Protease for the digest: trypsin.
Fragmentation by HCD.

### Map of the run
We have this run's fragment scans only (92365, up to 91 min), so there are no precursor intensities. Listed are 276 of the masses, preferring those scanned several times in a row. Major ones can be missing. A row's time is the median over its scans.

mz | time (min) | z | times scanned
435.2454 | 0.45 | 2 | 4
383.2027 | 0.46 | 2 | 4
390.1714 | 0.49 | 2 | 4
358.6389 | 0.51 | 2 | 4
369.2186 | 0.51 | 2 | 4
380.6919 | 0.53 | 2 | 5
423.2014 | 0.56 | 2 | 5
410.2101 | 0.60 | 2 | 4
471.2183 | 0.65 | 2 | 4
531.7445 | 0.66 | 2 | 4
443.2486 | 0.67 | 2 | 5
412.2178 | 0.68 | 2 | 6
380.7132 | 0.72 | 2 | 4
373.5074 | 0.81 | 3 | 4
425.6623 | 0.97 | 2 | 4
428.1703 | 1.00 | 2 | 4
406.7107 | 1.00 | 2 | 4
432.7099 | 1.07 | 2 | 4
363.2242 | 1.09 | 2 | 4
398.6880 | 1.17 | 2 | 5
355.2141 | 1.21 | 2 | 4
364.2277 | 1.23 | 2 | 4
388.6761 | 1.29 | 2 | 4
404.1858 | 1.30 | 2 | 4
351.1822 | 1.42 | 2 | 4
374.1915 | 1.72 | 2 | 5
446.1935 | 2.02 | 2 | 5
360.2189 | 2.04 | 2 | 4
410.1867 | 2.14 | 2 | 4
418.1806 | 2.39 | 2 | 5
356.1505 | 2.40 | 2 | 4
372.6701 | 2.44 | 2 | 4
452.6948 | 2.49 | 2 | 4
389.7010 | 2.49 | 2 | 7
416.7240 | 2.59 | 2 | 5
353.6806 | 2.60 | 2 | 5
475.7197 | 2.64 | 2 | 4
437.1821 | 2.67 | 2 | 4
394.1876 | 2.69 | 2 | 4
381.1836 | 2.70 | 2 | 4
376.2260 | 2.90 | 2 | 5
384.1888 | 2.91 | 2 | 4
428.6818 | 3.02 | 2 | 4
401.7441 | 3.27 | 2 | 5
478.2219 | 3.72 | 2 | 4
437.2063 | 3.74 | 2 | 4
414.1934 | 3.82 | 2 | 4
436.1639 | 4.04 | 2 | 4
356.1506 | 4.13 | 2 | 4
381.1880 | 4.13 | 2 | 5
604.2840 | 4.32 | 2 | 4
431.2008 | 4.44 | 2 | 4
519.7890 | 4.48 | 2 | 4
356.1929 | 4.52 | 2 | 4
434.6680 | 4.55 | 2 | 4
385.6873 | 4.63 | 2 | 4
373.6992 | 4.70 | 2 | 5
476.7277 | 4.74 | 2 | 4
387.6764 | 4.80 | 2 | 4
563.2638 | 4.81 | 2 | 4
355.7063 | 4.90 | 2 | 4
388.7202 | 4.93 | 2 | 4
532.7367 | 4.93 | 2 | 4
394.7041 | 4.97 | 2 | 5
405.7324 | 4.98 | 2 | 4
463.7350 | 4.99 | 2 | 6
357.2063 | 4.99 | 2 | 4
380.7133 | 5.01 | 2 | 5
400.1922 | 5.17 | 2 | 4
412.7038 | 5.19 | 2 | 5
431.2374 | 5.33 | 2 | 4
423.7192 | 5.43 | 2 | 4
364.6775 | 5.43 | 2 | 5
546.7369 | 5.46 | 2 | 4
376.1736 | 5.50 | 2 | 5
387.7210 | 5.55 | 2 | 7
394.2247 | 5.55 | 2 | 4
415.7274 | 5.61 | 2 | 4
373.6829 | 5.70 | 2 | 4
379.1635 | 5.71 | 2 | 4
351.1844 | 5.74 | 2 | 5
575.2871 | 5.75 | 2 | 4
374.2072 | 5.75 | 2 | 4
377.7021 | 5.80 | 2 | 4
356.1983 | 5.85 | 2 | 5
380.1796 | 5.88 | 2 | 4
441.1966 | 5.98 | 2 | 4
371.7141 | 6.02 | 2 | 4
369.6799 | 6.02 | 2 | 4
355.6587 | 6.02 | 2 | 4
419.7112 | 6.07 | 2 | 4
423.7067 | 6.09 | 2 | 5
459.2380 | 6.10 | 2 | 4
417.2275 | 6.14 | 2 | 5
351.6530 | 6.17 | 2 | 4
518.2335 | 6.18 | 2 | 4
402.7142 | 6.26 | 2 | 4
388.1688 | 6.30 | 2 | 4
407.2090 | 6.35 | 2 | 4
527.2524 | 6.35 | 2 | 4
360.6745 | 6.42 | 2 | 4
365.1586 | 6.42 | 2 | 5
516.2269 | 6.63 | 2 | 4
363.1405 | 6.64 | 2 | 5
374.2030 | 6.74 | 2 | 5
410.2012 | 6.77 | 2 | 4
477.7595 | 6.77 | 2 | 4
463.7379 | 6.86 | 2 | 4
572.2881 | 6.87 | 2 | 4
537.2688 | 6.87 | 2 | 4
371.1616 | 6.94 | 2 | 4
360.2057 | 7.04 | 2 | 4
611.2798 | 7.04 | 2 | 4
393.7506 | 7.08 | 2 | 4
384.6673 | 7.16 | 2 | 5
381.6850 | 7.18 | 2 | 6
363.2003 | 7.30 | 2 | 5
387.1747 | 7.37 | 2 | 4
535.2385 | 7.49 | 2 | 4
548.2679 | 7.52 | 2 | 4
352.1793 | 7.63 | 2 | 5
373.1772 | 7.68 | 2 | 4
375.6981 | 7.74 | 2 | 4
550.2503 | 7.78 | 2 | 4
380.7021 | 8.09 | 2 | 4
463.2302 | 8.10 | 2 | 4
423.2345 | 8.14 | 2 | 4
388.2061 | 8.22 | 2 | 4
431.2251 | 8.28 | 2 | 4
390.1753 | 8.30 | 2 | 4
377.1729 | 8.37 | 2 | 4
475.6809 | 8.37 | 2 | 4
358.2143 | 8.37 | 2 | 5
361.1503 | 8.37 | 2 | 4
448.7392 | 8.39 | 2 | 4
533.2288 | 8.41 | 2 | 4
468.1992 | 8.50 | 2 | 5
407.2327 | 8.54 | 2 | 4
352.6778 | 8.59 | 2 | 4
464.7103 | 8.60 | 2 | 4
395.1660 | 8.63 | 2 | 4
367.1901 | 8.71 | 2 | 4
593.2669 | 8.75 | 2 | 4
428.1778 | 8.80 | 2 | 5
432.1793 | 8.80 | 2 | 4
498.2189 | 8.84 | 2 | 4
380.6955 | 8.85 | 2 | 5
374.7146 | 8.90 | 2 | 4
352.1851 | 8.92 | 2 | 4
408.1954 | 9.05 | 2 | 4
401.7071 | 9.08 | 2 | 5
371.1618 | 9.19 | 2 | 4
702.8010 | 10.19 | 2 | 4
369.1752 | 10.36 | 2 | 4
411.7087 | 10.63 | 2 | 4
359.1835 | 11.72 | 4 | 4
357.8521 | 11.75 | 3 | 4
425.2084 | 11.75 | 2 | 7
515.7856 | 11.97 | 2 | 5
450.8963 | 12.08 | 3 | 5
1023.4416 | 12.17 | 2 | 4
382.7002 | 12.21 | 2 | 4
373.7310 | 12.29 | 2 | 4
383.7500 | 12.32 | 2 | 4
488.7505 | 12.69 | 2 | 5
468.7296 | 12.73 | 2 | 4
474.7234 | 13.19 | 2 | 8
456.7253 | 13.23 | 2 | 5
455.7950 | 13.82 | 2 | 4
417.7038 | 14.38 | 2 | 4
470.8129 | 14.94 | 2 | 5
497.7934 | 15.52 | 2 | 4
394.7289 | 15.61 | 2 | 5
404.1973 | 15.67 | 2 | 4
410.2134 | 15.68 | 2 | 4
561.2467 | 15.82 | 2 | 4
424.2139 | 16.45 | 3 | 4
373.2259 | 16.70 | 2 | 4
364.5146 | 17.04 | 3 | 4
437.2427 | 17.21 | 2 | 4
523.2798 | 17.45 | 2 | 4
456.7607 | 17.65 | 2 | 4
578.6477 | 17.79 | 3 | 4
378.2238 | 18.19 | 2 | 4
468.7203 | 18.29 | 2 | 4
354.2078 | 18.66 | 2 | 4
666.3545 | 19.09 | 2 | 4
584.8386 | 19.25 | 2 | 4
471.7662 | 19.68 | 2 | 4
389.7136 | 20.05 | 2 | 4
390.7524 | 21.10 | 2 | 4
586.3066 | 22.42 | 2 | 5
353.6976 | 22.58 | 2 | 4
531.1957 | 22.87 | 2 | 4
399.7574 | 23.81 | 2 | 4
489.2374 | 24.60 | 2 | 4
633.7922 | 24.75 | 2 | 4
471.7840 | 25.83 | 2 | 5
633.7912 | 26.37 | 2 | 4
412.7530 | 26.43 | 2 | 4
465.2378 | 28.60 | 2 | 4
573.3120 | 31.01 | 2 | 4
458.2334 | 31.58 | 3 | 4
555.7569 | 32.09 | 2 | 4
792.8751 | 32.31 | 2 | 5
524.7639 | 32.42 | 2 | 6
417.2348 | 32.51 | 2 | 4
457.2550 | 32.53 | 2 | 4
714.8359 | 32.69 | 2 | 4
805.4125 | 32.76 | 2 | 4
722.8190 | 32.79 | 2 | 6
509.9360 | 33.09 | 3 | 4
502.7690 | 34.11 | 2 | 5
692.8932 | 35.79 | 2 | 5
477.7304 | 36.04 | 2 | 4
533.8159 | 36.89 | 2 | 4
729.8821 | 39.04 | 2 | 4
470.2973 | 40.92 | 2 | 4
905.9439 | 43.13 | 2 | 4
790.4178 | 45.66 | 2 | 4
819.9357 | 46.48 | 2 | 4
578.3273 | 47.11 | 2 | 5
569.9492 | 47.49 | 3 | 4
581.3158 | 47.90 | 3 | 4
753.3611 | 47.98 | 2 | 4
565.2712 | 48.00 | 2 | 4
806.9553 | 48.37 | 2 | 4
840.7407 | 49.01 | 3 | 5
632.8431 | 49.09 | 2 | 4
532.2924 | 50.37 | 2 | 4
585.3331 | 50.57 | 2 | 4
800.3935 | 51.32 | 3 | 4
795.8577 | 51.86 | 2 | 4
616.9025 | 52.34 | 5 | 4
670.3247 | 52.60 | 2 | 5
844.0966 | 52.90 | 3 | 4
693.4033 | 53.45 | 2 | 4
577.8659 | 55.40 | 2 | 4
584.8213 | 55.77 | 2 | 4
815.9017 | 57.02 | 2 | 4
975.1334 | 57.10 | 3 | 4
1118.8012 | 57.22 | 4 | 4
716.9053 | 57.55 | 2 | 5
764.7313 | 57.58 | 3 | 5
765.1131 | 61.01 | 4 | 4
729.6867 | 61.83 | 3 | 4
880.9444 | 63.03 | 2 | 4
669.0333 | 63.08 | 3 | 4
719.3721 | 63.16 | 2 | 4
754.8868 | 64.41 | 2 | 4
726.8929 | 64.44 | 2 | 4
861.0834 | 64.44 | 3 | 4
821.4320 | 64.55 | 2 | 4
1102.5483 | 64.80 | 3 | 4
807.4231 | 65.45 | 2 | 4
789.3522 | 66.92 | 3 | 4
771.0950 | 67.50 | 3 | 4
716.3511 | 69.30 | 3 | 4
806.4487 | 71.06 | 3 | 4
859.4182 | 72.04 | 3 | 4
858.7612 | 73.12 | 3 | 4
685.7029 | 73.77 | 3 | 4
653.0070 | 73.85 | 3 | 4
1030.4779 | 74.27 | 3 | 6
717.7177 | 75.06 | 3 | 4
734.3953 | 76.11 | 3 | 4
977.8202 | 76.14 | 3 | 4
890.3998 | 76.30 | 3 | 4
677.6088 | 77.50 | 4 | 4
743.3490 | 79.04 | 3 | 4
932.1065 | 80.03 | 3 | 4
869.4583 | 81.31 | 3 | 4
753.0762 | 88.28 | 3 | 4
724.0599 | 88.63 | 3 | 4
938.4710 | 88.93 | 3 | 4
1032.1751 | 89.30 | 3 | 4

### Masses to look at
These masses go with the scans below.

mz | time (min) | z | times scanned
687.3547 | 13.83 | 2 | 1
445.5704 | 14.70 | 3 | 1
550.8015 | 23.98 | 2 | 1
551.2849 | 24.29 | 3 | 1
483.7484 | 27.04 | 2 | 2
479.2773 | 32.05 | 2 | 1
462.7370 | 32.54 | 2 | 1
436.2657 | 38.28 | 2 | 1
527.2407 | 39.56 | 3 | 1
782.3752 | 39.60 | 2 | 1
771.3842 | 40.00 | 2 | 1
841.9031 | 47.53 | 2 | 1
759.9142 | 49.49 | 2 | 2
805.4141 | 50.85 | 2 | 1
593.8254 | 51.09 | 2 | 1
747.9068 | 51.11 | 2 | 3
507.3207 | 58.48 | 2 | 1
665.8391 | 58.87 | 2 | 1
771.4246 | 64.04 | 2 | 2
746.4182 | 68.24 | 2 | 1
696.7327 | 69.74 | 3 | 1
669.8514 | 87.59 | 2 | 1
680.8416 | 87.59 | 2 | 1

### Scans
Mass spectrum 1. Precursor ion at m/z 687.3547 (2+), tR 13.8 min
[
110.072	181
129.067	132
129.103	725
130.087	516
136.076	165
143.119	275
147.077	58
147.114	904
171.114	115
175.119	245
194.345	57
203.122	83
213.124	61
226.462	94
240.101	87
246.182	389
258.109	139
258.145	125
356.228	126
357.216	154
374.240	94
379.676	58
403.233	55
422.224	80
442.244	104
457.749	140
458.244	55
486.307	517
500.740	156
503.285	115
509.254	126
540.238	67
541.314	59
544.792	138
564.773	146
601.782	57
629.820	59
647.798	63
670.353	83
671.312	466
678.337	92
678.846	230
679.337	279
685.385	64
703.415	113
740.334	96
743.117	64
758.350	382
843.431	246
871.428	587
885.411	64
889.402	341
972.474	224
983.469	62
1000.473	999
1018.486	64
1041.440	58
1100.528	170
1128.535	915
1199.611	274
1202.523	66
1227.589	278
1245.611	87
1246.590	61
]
Peaks accounted for:
147.11  y1 +K
246.18  y2 +V
374.24  y3 +Q
503.29  y4 +E
544.79  y9++
171.11  b2 +VA
442.24  b4 +DR
671.31  b6 +ND
758.35  b7 +S
379.68  b7++
871.43  b8 +I
1000.47  b9 +E
500.74  b9++
1128.54  b10 +Q
564.77  b10++
1227.59  b11 +V
129.10  y1-H2O
130.09  y1-NH3
356.23  y3-H2O
357.22  y3-NH3
685.39  y6-H2O
740.33  b7-H2O
143.12  a2
258.15  a3
843.43  a8
972.47  a9
1199.61  a11
678.85  prec-NH3++
240.10  int. EQ-H2O
258.11  int. EQ
Peptide call: VADRNDSIEQVK
Est. probability: 99%

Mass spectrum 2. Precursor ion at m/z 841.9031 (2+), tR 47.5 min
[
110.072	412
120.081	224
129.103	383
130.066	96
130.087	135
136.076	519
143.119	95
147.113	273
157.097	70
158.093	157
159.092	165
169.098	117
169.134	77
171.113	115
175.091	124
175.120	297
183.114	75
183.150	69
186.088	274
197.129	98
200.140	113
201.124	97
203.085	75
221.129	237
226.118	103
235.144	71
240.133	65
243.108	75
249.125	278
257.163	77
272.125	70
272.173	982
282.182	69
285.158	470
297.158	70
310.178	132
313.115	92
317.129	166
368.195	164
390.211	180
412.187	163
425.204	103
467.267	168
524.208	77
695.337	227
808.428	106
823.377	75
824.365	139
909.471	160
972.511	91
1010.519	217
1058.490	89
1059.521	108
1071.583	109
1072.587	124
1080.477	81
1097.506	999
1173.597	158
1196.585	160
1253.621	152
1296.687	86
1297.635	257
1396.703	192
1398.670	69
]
Peaks accounted for:
147.11  y1 +K
310.18  y2 +Y
425.20  y3 +D
695.34  y6 +GNV
808.43  y7 +I
909.47  y8 +T
1010.52  y9 +T
1253.62  y11 +GW
157.10  b2 +VG
272.13  b3 +D
130.09  y1-NH3
412.19  b5-H2O
129.10  a2
285.16  int. IGN
136.08  imm(Y)
159.09  imm(W)
Peptide call: VGDSAGWTTIGNVDYK
Est. probability: 99%

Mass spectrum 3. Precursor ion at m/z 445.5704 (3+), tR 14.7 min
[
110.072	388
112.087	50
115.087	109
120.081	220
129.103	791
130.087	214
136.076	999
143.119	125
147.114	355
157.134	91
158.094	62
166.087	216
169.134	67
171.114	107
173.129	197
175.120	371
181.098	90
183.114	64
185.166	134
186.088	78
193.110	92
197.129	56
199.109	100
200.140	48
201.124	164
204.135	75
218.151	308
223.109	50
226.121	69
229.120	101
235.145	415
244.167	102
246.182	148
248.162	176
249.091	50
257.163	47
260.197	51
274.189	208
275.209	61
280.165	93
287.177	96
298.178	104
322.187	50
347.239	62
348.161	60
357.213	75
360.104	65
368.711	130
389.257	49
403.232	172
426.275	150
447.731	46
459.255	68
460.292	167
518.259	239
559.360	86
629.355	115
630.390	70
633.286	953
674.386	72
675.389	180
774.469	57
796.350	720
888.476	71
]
Peaks accounted for:
147.11  y1 +K
275.21  y2 +K
389.26  y3 +N
460.29  y4 +A
559.36  y5 +V
630.39  y6 +A
888.48  y8 +EE
348.16  b3 +VM[+15.9949]T
129.10  y1-H2O
130.09  y1-NH3
183.11  b2-CH4SO
Peptide call: VM[+15.9949]TVEEAVANKK
Est. probability: 85%

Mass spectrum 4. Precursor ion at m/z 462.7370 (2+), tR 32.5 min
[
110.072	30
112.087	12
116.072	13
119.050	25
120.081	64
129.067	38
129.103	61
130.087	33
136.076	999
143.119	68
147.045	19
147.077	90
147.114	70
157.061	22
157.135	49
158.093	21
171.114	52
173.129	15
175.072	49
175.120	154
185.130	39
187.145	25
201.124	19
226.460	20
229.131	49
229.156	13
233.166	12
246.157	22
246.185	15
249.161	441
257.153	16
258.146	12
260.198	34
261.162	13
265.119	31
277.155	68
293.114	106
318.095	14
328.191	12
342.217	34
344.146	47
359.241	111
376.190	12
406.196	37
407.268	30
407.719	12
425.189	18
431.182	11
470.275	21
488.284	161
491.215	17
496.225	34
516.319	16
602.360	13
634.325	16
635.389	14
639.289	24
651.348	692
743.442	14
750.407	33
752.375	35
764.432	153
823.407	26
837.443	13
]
Peaks accounted for:
147.11  y1 +K
260.20  y2 +I
407.27  y3 +F
750.41  y6 +DDI
837.44  y7 +S
175.07  b2 +SS
129.10  y1-H2O
130.09  y1-NH3
157.06  b2-H2O
147.08  a2
120.08  imm(F)
Peptide call: SSDDIFIK
Est. probability: 80%

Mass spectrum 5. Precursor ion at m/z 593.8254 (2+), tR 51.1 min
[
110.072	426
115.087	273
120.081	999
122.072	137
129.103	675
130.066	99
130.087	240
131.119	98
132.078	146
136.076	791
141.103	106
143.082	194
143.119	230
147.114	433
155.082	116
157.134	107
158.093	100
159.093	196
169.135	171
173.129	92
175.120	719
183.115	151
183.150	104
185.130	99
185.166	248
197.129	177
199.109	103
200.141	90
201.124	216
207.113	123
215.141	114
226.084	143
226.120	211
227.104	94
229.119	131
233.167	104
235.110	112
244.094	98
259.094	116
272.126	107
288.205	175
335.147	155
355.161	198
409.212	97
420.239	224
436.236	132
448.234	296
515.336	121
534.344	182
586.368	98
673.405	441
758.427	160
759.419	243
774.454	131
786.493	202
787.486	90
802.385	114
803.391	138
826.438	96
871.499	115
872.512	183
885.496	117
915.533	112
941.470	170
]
Peaks accounted for:
175.12  y1 +R
288.21  y2 +L
515.34  y4 +QV
586.37  y5 +A
673.41  y6 +S
786.49  y7 +I
915.53  y8 +E
143.08  b2 +AA
272.13  b3 +E
158.09  y1-NH3
115.09  a2
Peptide call: AAEEISAQVLR
Est. probability: 99%

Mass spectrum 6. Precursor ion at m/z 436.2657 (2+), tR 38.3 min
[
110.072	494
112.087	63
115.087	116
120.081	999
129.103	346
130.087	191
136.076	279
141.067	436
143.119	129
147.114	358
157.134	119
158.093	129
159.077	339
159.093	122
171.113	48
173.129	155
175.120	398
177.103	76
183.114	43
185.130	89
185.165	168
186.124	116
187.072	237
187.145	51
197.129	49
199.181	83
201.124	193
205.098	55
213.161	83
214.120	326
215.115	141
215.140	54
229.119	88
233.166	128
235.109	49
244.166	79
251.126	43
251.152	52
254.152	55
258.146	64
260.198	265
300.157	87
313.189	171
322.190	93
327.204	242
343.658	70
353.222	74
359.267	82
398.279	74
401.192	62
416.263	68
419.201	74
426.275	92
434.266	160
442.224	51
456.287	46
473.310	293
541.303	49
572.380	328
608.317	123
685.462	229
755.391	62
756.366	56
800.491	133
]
Peaks accounted for:
147.11  y1 +K
260.20  y2 +L
359.27  y3 +V
473.31  y4 +N
572.38  y5 +V
685.46  y6 +L
800.49  y7 +D
187.07  b2 +AD
300.16  b3 +L
129.10  y1-H2O
130.09  y1-NH3
456.29  y4-NH3
159.08  a2
313.19  int. VNV
327.20  int. LVN
426.28  int. LVNV
Peptide call: ADLVNVLK
Est. probability: 99%

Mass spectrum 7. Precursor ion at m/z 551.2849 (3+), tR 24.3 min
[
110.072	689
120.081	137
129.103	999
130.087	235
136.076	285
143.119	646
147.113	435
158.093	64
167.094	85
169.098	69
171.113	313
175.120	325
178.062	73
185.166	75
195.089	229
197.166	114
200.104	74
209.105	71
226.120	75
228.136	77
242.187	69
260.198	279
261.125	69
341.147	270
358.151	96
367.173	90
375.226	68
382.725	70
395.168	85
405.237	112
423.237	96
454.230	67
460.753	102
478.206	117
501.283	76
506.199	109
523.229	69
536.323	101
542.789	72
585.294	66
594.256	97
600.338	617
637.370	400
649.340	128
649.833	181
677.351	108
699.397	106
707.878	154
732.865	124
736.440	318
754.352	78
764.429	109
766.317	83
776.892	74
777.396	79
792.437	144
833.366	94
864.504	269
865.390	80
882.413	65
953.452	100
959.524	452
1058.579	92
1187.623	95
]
Peaks accounted for:
147.11  y1 +K
260.20  y2 +L
375.23  y3 +D
600.34  y5 +PQ
959.52  y8 +PYV
677.35  y12++
776.89  y14++ +AQ
171.11  b2 +VA
953.45  b9
129.10  y1-H2O
130.09  y1-NH3
242.19  y2-H2O
732.87  y13-NH3++
143.12  a2
200.10  int. AQ
209.11  int. AH
226.12  int. PQ
261.13  int. PY
341.15  int. PQD
395.17  int. GEAH
454.23  int. PQDL
110.07  imm(H)
136.08  imm(Y)
777.40  y14++ iso1
Peptide call: VAQGEAHPYVPQDLK
Est. probability: 99%

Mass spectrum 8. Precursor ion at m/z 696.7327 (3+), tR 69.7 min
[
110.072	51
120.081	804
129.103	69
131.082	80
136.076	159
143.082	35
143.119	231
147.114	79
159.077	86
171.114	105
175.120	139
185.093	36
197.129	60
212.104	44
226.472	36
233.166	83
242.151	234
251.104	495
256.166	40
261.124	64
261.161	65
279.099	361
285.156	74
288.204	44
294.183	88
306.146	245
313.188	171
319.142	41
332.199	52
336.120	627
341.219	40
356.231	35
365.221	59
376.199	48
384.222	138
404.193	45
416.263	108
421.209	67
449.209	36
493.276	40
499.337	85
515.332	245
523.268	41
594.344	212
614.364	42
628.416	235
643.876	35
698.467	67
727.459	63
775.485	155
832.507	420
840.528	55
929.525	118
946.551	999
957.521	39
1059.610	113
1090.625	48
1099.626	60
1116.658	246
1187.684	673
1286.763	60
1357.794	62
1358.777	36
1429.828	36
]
Peaks accounted for:
147.11  y1 +K
499.34  y4 +RPV
614.36  y5 +D
727.46  y6 +L
840.53  y7 +L
1090.63  y9 +SY
1187.68  y10 +P
594.34  y10++
1286.76  y11 +V
643.88  y11++
1357.79  y12 +A
159.08  b2 +SA
306.15  b3 +F
129.10  y1-H2O
131.08  a2
242.15  int. AAV
256.17  int. LAA
313.19  int. AAVA
332.20  int. AFL
341.22  int. VAAV
120.08  imm(F)
136.08  imm(Y)
Peptide call: SAFLAAVAAVPSYLLDRPVK
Est. probability: 65%
Other contenders: SAFLAAAVAVPSYLLDRPVK, probability 30%
Another sequence also explains some of the peaks.

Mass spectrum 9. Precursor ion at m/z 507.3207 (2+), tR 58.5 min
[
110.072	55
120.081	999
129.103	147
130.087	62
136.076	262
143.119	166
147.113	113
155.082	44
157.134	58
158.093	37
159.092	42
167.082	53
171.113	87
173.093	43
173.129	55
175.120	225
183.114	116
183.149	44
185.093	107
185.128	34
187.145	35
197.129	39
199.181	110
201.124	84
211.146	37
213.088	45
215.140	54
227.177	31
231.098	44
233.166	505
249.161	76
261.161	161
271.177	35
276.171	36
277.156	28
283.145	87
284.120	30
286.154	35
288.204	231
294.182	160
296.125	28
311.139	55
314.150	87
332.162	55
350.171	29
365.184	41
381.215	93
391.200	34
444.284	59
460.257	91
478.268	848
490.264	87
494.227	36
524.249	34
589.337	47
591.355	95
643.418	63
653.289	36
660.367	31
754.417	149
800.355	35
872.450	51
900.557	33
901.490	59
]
Peaks accounted for:
175.12  y1 +R
288.20  y2 +L
643.42  y5 +LEL
900.56  y8 +GTV
171.11  b2 +LG
158.09  y1-NH3
271.18  y2-NH3
143.12  a2
Peptide call: LGTVLELLR
Est. probability: 90%

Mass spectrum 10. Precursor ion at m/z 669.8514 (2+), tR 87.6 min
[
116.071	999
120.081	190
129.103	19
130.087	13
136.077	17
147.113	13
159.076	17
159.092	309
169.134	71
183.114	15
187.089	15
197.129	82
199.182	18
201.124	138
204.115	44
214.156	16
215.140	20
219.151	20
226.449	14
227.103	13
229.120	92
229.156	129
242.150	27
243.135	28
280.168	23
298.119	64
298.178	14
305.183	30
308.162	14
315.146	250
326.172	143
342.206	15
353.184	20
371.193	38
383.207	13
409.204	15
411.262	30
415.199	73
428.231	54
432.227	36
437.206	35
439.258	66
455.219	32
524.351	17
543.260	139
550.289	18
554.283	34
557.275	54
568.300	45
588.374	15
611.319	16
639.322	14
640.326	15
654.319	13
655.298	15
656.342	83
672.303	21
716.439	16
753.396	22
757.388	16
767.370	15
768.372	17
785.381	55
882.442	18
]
Peaks accounted for:
116.07  y1 +P
229.16  y2 +L
229.12  b2 +DI
415.20  b3 +W
543.26  b4 +Q
656.34  b5 +I
785.38  b6 +E
882.44  b7 +P
439.26  y4-H2O
639.32  b5-NH3
767.37  b6-H2O
201.12  a2
757.39  a6
169.13  int. PV-CO
197.13  int. PV
214.16  int. QI-CO
215.14  int. IE-CO
227.10  int. EP
242.15  int. QI
243.14  int. IE
308.16  int. EPV-H2O
315.15  int. WQ
326.17  int. EPV
342.21  int. VEL
353.18  int. QIE-H2O
371.19  int. QIE
428.23  int. IWQ
455.22  int. EPVE
557.28  int. WQIE
159.09  imm(W)
Peptide call: DIWQIEPVELP
Est. probability: 99%

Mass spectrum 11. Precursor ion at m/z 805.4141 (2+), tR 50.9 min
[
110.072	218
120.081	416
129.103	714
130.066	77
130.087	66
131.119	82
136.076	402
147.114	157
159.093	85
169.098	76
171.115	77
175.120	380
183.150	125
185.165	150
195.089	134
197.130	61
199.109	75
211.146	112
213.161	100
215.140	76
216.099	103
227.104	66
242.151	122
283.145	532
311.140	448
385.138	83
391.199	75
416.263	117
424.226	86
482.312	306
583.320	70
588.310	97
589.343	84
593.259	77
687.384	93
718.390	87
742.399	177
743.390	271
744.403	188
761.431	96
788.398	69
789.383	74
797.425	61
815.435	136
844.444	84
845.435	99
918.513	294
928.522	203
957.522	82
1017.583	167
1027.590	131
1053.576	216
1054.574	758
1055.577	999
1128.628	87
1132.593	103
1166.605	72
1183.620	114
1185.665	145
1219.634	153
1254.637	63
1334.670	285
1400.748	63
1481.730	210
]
Peaks accounted for:
175.12  y1 +R
589.34  y5
718.39  y6 +E
918.51  y8 +SL
1017.58  y9 +V
1132.59  y10 +D
1219.63  y11 +S
1334.67  y12 +D
1481.73  y13 +F
391.20  b3 +KFD
593.26  b5 +SD
120.08  imm(F)
Peptide call: KFDSDVSLEVIAMR
Est. probability: 99%

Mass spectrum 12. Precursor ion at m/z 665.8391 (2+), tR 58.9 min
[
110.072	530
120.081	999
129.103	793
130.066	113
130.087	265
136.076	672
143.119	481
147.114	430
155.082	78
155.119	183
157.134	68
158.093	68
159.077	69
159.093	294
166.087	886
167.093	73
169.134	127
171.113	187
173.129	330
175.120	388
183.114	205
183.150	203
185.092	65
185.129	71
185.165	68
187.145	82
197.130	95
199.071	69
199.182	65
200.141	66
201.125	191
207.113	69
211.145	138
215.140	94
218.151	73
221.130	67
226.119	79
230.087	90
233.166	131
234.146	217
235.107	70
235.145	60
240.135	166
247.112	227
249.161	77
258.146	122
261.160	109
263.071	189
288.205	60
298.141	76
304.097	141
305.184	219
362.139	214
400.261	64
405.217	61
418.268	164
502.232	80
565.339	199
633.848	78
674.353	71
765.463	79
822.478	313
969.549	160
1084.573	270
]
Peaks accounted for:
147.11  y1 +K
234.15  y2 +S
305.18  y3 +A
418.27  y4 +L
565.34  y5 +F
765.46  y7 +TV
822.48  y8 +G
969.55  y9 +F
1084.57  y10 +D
247.11  b2 +VM[+15.9949]
362.14  b3 +D
129.10  y1-H2O
130.09  y1-NH3
400.26  y4-H2O
183.11  b2-CH4SO
298.14  b3-CH4SO
502.23  b5-CH4SO
633.85  prec-CH4SO++
240.14  int. GTV-H2O
258.15  int. GTV
405.22  int. FGTV
120.08  imm(F)
Peptide call: VM[+15.9949]DFGTVFLASK
Est. probability: 99%

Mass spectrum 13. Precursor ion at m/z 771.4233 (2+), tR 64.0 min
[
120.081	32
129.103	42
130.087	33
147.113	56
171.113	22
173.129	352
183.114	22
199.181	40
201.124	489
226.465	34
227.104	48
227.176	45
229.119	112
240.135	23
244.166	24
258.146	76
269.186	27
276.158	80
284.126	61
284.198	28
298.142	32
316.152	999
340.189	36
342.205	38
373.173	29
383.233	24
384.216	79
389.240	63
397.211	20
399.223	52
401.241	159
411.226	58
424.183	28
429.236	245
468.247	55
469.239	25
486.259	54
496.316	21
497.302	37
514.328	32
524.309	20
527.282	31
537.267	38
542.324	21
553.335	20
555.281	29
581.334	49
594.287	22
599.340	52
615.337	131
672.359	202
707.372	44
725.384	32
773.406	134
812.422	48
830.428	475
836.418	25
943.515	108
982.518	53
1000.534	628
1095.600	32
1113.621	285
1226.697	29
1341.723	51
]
Peaks accounted for:
147.11  y1 +K
276.16  y2 +E
389.24  y3 +I
615.34  y5 +PE
672.36  y6 +G
773.41  y7 +T
830.43  y8 +G
943.52  y9 +L
1000.53  y10 +G
1113.62  y11 +L
1226.70  y12 +I
1341.72  y13 +D
201.12  b2 +SL
316.15  b3 +D
429.24  b4 +I
542.32  b5 +L
599.34  b6 +G
129.10  y1-H2O
130.09  y1-NH3
258.15  y2-H2O
812.42  y8-H2O
982.52  y10-H2O
1095.60  y11-H2O
183.11  b2-H2O
298.14  b3-H2O
411.23  b4-H2O
524.31  b5-H2O
581.33  b6-H2O
173.13  a2
401.24  a4
514.33  a5
171.11  int. LG
199.18  int. IL-CO
227.10  int. PE
227.18  int. IL
229.12  int. LD
284.13  int. GPE
284.20  int. ILG
340.19  int. PEI
342.21  int. LDI
397.21  int. GPEI
399.22  int. DILG
Peptide call: SLDILGLGTGPEIEK
Est. probability: 99%

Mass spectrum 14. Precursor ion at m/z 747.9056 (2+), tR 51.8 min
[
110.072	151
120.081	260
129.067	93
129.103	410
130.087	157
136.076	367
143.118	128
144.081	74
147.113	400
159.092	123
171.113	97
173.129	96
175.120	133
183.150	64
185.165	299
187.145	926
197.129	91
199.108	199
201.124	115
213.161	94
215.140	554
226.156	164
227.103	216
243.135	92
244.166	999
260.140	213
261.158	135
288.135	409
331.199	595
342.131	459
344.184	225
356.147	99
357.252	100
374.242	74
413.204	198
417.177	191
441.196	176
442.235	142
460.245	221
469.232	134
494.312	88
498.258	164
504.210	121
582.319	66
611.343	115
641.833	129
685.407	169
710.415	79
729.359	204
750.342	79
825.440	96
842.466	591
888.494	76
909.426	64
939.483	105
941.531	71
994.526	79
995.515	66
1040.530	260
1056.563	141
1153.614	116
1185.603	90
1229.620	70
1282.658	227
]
Peaks accounted for:
147.11  y1 +K
261.16  y2 +N
374.24  y3 +I
842.47  y7
941.53  y8 +V
1056.56  y9 +D
1185.60  y10 +E
1282.66  y11 +P
641.83  y11++
213.16  b2 +LV
129.10  y1-H2O
130.09  y1-NH3
825.44  y7-NH3
185.17  a2
Peptide call: LVPEDVPEEIINK
Est. probability: 99%

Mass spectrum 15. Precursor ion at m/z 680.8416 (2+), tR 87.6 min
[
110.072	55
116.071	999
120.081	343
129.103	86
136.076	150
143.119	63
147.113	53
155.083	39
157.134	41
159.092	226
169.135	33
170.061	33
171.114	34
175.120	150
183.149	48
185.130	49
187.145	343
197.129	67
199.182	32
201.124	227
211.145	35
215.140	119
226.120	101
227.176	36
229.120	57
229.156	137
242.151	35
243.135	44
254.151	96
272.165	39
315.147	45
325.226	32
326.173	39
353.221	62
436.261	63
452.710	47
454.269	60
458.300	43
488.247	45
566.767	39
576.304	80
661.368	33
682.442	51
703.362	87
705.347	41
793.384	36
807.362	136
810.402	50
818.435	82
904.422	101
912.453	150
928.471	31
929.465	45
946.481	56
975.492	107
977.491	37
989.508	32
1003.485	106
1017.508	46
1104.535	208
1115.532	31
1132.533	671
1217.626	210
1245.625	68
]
Relative to scan 10, the neutral mass is about 21.98 Da heavier. Shared peaks include scan 10's b2, y1 and y2. Shifted by that mass: that scan's b6 to 807.36, b7 to 904.42.
Peaks accounted for:
116.07  y1 +P
229.16  y2 +L
705.35  y6
818.44  y7 +I
946.48  y8 +Q
229.12  b2 +DI
807.36  b6
904.42  b7 +P
1003.49  b8 +V
1132.53  b9 +E
1245.63  b10 +L
211.15  y2-H2O
928.47  y8-H2O
929.47  y8-NH3
1115.53  y9-NH3
201.12  a2
975.49  a8
1104.54  a9
1217.63  a10
169.14  int. PV-CO
197.13  int. PV
215.14  int. EL-CO
242.15  int. QI
243.14  int. EL
315.15  int. WQ
326.17  int. PVE
159.09  imm(W)
Peptide call: DIWQIEPVELP with a sodium ion in place of a proton (+21.982 Da); the site is not settled
Est. probability: 90%

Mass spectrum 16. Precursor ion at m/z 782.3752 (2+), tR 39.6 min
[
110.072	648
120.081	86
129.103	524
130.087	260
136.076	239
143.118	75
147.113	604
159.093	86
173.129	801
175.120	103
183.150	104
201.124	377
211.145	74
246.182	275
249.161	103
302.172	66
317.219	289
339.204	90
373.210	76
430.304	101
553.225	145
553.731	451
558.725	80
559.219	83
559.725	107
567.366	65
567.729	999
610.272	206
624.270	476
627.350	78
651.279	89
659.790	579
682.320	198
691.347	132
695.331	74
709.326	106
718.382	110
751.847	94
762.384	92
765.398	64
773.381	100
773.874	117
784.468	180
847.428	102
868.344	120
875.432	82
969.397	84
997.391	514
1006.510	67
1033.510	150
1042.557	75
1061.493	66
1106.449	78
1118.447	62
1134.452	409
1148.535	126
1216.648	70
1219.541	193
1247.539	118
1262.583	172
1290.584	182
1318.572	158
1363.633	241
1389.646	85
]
Peaks accounted for:
147.11  y1 +K
246.18  y2 +V
317.22  y3 +A
430.30  y4 +L
567.37  y5 +H
847.43  y7 +E[+21.9819]E
1033.51  y8 +W
1148.54  y9 +D
1262.58  y10 +N
1363.63  y11 +T
682.32  y11++
201.12  b2 +SL
302.17  b3 +T
868.34  b7
997.39  b8 +E
1134.45  b9 +H
567.73  b9++
1247.54  b10 +L
624.27  b10++
1318.57  b11 +A
659.79  b11++
709.33  b12++ +V
129.10  y1-H2O
130.09  y1-NH3
558.73  b9-H2O++
559.22  b9-NH3++
651.28  b11-NH3++
173.13  a2
969.40  a8
1106.45  a9
1219.54  a10
1290.58  a11
110.07  imm(H)
159.09  imm(W)
559.73  b9-NH3++ iso1
Peptide call: SLTNDWEEHLAVK, carrying a sodium ion in place of a proton (+21.982 Da) at an undetermined site
Est. probability: 90%

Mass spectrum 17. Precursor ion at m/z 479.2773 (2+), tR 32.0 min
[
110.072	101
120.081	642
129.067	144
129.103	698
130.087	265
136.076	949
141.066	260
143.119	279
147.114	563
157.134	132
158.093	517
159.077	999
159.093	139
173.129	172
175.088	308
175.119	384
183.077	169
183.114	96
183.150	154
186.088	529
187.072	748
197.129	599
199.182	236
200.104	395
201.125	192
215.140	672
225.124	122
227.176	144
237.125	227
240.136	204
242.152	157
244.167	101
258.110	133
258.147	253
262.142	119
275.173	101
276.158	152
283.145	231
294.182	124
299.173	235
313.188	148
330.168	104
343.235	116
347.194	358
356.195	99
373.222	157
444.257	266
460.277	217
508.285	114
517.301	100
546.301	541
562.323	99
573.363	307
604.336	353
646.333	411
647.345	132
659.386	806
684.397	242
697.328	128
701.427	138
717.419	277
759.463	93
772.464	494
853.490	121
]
Peaks accounted for:
175.12  y1 +R
546.30  y5
659.39  y6 +L
772.46  y7 +I
186.09  b2 +NA
299.17  b3 +I
158.09  a2
Peptide call: NAILSLGNR
Est. probability: 95%

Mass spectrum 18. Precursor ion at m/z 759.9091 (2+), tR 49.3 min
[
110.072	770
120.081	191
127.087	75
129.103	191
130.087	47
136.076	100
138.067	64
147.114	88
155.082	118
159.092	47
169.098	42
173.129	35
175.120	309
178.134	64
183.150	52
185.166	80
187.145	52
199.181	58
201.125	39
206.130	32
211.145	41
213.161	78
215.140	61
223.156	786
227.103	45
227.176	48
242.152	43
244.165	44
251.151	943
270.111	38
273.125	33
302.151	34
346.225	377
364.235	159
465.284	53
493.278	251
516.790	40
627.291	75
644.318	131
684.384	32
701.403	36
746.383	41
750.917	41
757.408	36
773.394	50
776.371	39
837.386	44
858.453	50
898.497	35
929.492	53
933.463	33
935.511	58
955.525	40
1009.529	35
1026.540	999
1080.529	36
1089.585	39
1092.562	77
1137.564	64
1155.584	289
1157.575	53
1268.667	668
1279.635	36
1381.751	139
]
Peaks accounted for:
175.12  y1 +R
644.32  y5
757.41  y6 +L
858.45  y7 +T
929.49  y8 +A
1026.54  y9 +P
1155.58  y10 +E
1268.67  y11 +L
1381.75  y12 +L
251.15  b2 +HL
364.24  b3 +L
493.28  b4 +E
627.29  y5-NH3
1137.56  y10-H2O
346.23  b3-H2O
223.16  a2
465.28  a4
169.10  int. PA
183.15  int. LP-CO
187.15  int. TL-CO
199.18  int. LL-CO
211.15  int. LP
215.14  int. TL
227.10  int. EP
227.18  int. LL
110.07  imm(H)
159.09  imm(W)
Peptide call: HLLEPATLPWADR
Est. probability: 99%

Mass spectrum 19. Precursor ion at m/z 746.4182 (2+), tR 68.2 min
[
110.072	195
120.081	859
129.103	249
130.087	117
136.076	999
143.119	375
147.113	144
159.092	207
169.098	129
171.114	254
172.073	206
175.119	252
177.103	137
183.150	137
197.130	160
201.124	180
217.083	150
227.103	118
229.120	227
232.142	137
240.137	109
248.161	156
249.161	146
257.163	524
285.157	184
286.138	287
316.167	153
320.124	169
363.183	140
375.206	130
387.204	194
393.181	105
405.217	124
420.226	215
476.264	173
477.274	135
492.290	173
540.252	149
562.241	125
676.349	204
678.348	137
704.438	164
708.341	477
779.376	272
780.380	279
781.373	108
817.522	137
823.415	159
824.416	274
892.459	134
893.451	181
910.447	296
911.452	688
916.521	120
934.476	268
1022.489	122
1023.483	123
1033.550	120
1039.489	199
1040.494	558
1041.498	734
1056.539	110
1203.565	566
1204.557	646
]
Peaks accounted for:
147.11  y1 +K
248.16  y2 +T
492.29  y4 +ML
704.44  y6 +VI
817.52  y7 +I
171.11  b2 +VA
129.10  y1-H2O
130.09  y1-NH3
143.12  a2
120.08  imm(F)
Peptide call: VAENNFIVIMLTK
Est. probability: 99%

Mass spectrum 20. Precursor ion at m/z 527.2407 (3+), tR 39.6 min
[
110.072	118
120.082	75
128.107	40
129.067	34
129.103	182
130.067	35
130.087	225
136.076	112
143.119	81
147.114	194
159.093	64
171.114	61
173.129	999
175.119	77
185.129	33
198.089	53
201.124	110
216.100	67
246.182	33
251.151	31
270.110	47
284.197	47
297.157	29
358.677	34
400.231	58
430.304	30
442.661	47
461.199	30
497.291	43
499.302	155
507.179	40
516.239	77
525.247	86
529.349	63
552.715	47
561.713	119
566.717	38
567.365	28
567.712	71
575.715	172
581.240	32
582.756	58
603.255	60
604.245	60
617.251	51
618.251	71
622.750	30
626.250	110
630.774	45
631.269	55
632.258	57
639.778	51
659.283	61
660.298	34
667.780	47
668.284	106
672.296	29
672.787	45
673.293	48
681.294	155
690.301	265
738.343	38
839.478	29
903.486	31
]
Compared with scan 16, this peptide measures about 15.96 Da heavier. Shared peaks include scan 16's b2, y1, y2, y4 and y5. Moved by the same mass, divided by the ion's charge: scan 16's b9++ to 575.72, b10++ to 632.26, b11++ to 667.78, y11++ to 690.30.
Peaks accounted for:
147.11  y1 +K
246.18  y2 +V
430.30  y4 +LA
567.37  y5 +H
525.25  y8++ +WE[+37.9469]E
582.76  y9++ +D
639.78  y10++ +N
690.30  y11++ +T
201.12  b2 +SL
575.72  b9++
632.26  b10++ +L
667.78  b11++ +A
129.10  y1-H2O
130.09  y1-NH3
516.24  y8-H2O++
630.77  y10-H2O++
631.27  y10-NH3++
681.29  y11-H2O++
173.13  a2
143.12  int. AV-CO
171.11  int. AV
185.13  int. LA
198.09  int. TN-H2O
216.10  int. TN
251.15  int. HL
284.20  int. LAV
110.07  imm(H)
159.09  imm(W)
Peptide call: SLTNDWEEHLAVK plus a calcium ion in place of two protons (+37.947 Da), site not determined
Est. probability: 90%

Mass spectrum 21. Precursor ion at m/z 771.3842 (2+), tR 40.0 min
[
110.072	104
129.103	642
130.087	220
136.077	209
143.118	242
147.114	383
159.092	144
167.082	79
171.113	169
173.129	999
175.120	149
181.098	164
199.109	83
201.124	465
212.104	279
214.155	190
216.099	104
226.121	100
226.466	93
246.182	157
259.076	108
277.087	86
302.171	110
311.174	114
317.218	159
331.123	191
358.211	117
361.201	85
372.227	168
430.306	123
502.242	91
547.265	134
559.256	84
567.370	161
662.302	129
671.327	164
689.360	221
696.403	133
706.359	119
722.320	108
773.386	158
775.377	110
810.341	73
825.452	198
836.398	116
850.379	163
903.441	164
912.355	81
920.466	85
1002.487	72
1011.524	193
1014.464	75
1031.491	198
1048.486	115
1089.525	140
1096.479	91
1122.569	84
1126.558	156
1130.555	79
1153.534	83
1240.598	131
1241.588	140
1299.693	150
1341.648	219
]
Against scan 16, this peptide measures about 21.98 Da lighter. Shared peaks include scan 16's b2, b3, y1, y2, y3, y4 and y5. Moved by the same mass: scan 16's y7 to 825.45, y8 to 1011.52, y9 to 1126.56, y10 to 1240.60, y11 to 1341.65.
Peaks accounted for:
147.11  y1 +K
246.18  y2 +V
317.22  y3 +A
430.31  y4 +L
567.37  y5 +H
696.40  y6 +E
825.45  y7 +E
1011.52  y8 +W
1126.56  y9 +D
1240.60  y10 +N
1341.65  y11 +T
671.33  y11++
201.12  b2 +SL
302.17  b3 +T
129.10  y1-H2O
130.09  y1-NH3
173.13  a2
331.12  int. TND
110.07  imm(H)
159.09  imm(W)
Peptide call: SLTNDWEEHLAVK
Est. probability: 99%
Further peaks fit a co-eluting peptide: EAPNVQQIDGEWR, charge 2, m/z 771.37; its peaks: y1 175.12, y2 361.20, y4 547.27, y6 775.38, y7 903.44, y8 1031.49

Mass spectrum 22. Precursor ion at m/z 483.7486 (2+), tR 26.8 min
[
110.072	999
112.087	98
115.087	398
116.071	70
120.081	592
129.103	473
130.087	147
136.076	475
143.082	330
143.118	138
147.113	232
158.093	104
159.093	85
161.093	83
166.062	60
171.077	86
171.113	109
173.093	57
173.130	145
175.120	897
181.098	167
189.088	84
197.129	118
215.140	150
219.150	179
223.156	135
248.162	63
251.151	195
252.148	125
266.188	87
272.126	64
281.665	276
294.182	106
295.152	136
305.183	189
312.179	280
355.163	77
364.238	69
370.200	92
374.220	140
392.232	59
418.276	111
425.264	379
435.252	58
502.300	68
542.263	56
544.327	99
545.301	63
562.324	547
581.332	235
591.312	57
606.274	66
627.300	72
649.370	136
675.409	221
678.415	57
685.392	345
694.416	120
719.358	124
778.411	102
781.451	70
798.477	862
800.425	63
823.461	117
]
Peaks accounted for:
175.12  y1 +R
502.30  y4 +EVV
649.37  y5 +F
778.41  y6 +E
189.09  b2 +TS
158.09  y1-NH3
171.08  b2-H2O
161.09  a2
112.09  imm(R-NH3)
120.08  imm(F)
Peptide call: TSEFEVVR
Est. probability: 99%

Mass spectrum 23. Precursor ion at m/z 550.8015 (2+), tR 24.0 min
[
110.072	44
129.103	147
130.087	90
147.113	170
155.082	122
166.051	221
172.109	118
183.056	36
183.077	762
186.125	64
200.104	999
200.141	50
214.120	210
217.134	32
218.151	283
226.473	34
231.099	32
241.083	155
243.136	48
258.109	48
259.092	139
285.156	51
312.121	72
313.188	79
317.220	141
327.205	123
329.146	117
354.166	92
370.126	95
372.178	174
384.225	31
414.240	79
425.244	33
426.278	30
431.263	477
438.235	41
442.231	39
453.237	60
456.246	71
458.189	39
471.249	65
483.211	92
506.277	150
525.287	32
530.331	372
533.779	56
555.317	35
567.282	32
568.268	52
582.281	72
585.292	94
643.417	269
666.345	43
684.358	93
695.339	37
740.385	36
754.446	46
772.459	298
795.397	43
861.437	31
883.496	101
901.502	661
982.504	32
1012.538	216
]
Peaks accounted for:
147.11  y1 +K
218.15  y2 +A
317.22  y3 +V
431.26  y4 +N
530.33  y5 +V
643.42  y6 +L
772.46  y7 +E
901.50  y8 +E
200.10  b2 +AQ
329.15  b3 +E
458.19  b4 +E
129.10  y1-H2O
130.09  y1-NH3
200.14  y2-H2O
414.24  y4-NH3
754.45  y7-H2O
883.50  y8-H2O
1012.54  y9-NH3
506.28  y9-H2O++
183.08  b2-NH3
312.12  b3-NH3
172.11  a2
186.13  int. VN-CO
214.12  int. VN
231.10  int. EE-CO
241.08  int. EE-H2O
243.14  int. EL
258.11  int. QE
259.09  int. EE
285.16  int. NVA
313.19  int. VNV
327.21  int. LVN
354.17  int. EEL-H2O
372.18  int. EEL
384.23  int. VNVA
456.25  int. ELVN
471.25  int. EELV
Peptide call: AQEELVNVAK
Est. probability: 99%

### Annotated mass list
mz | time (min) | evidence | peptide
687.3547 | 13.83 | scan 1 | VADRNDSIEQVK
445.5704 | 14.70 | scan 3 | VM[+15.9949]TVEEAVANKK
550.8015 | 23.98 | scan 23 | AQEELVNVAK
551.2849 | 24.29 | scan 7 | VAQGEAHPYVPQDLK
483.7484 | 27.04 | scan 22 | TSEFEVVR
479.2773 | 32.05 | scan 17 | NAILSLGNR
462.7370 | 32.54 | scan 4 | SSDDIFIK (uncertain)
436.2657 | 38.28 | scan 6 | ADLVNVLK
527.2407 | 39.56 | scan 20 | SLTNDWEEHLAVK with a calcium ion in place of two protons (+37.947 Da) (unlocalised)
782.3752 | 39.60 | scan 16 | SLTNDWEEHLAVK with a sodium ion in place of a proton (+21.982 Da); the site is not settled
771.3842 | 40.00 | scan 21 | SLTNDWEEHLAVK
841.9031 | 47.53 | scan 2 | VGDSAGWTTIGNVDYK
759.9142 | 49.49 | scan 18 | HLLEPATLPWADR
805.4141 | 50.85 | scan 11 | KFDSDVSLEVIAMR
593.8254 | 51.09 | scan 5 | AAEEISAQVLR
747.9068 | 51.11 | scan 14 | LVPEDVPEEIINK
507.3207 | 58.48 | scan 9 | LGTVLELLR
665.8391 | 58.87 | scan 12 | VM[+15.9949]DFGTVFLASK
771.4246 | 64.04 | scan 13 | SLDILGLGTGPEIEK
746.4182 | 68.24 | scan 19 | VAENNFIVIMLTK
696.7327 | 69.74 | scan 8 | SAFLAAVAAVPSYLLDRPVK (uncertain)
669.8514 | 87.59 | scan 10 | DIWQIEPVELP
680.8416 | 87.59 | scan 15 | DIWQIEPVELP with a sodium ion in place of a proton (+21.982 Da); the site is not settled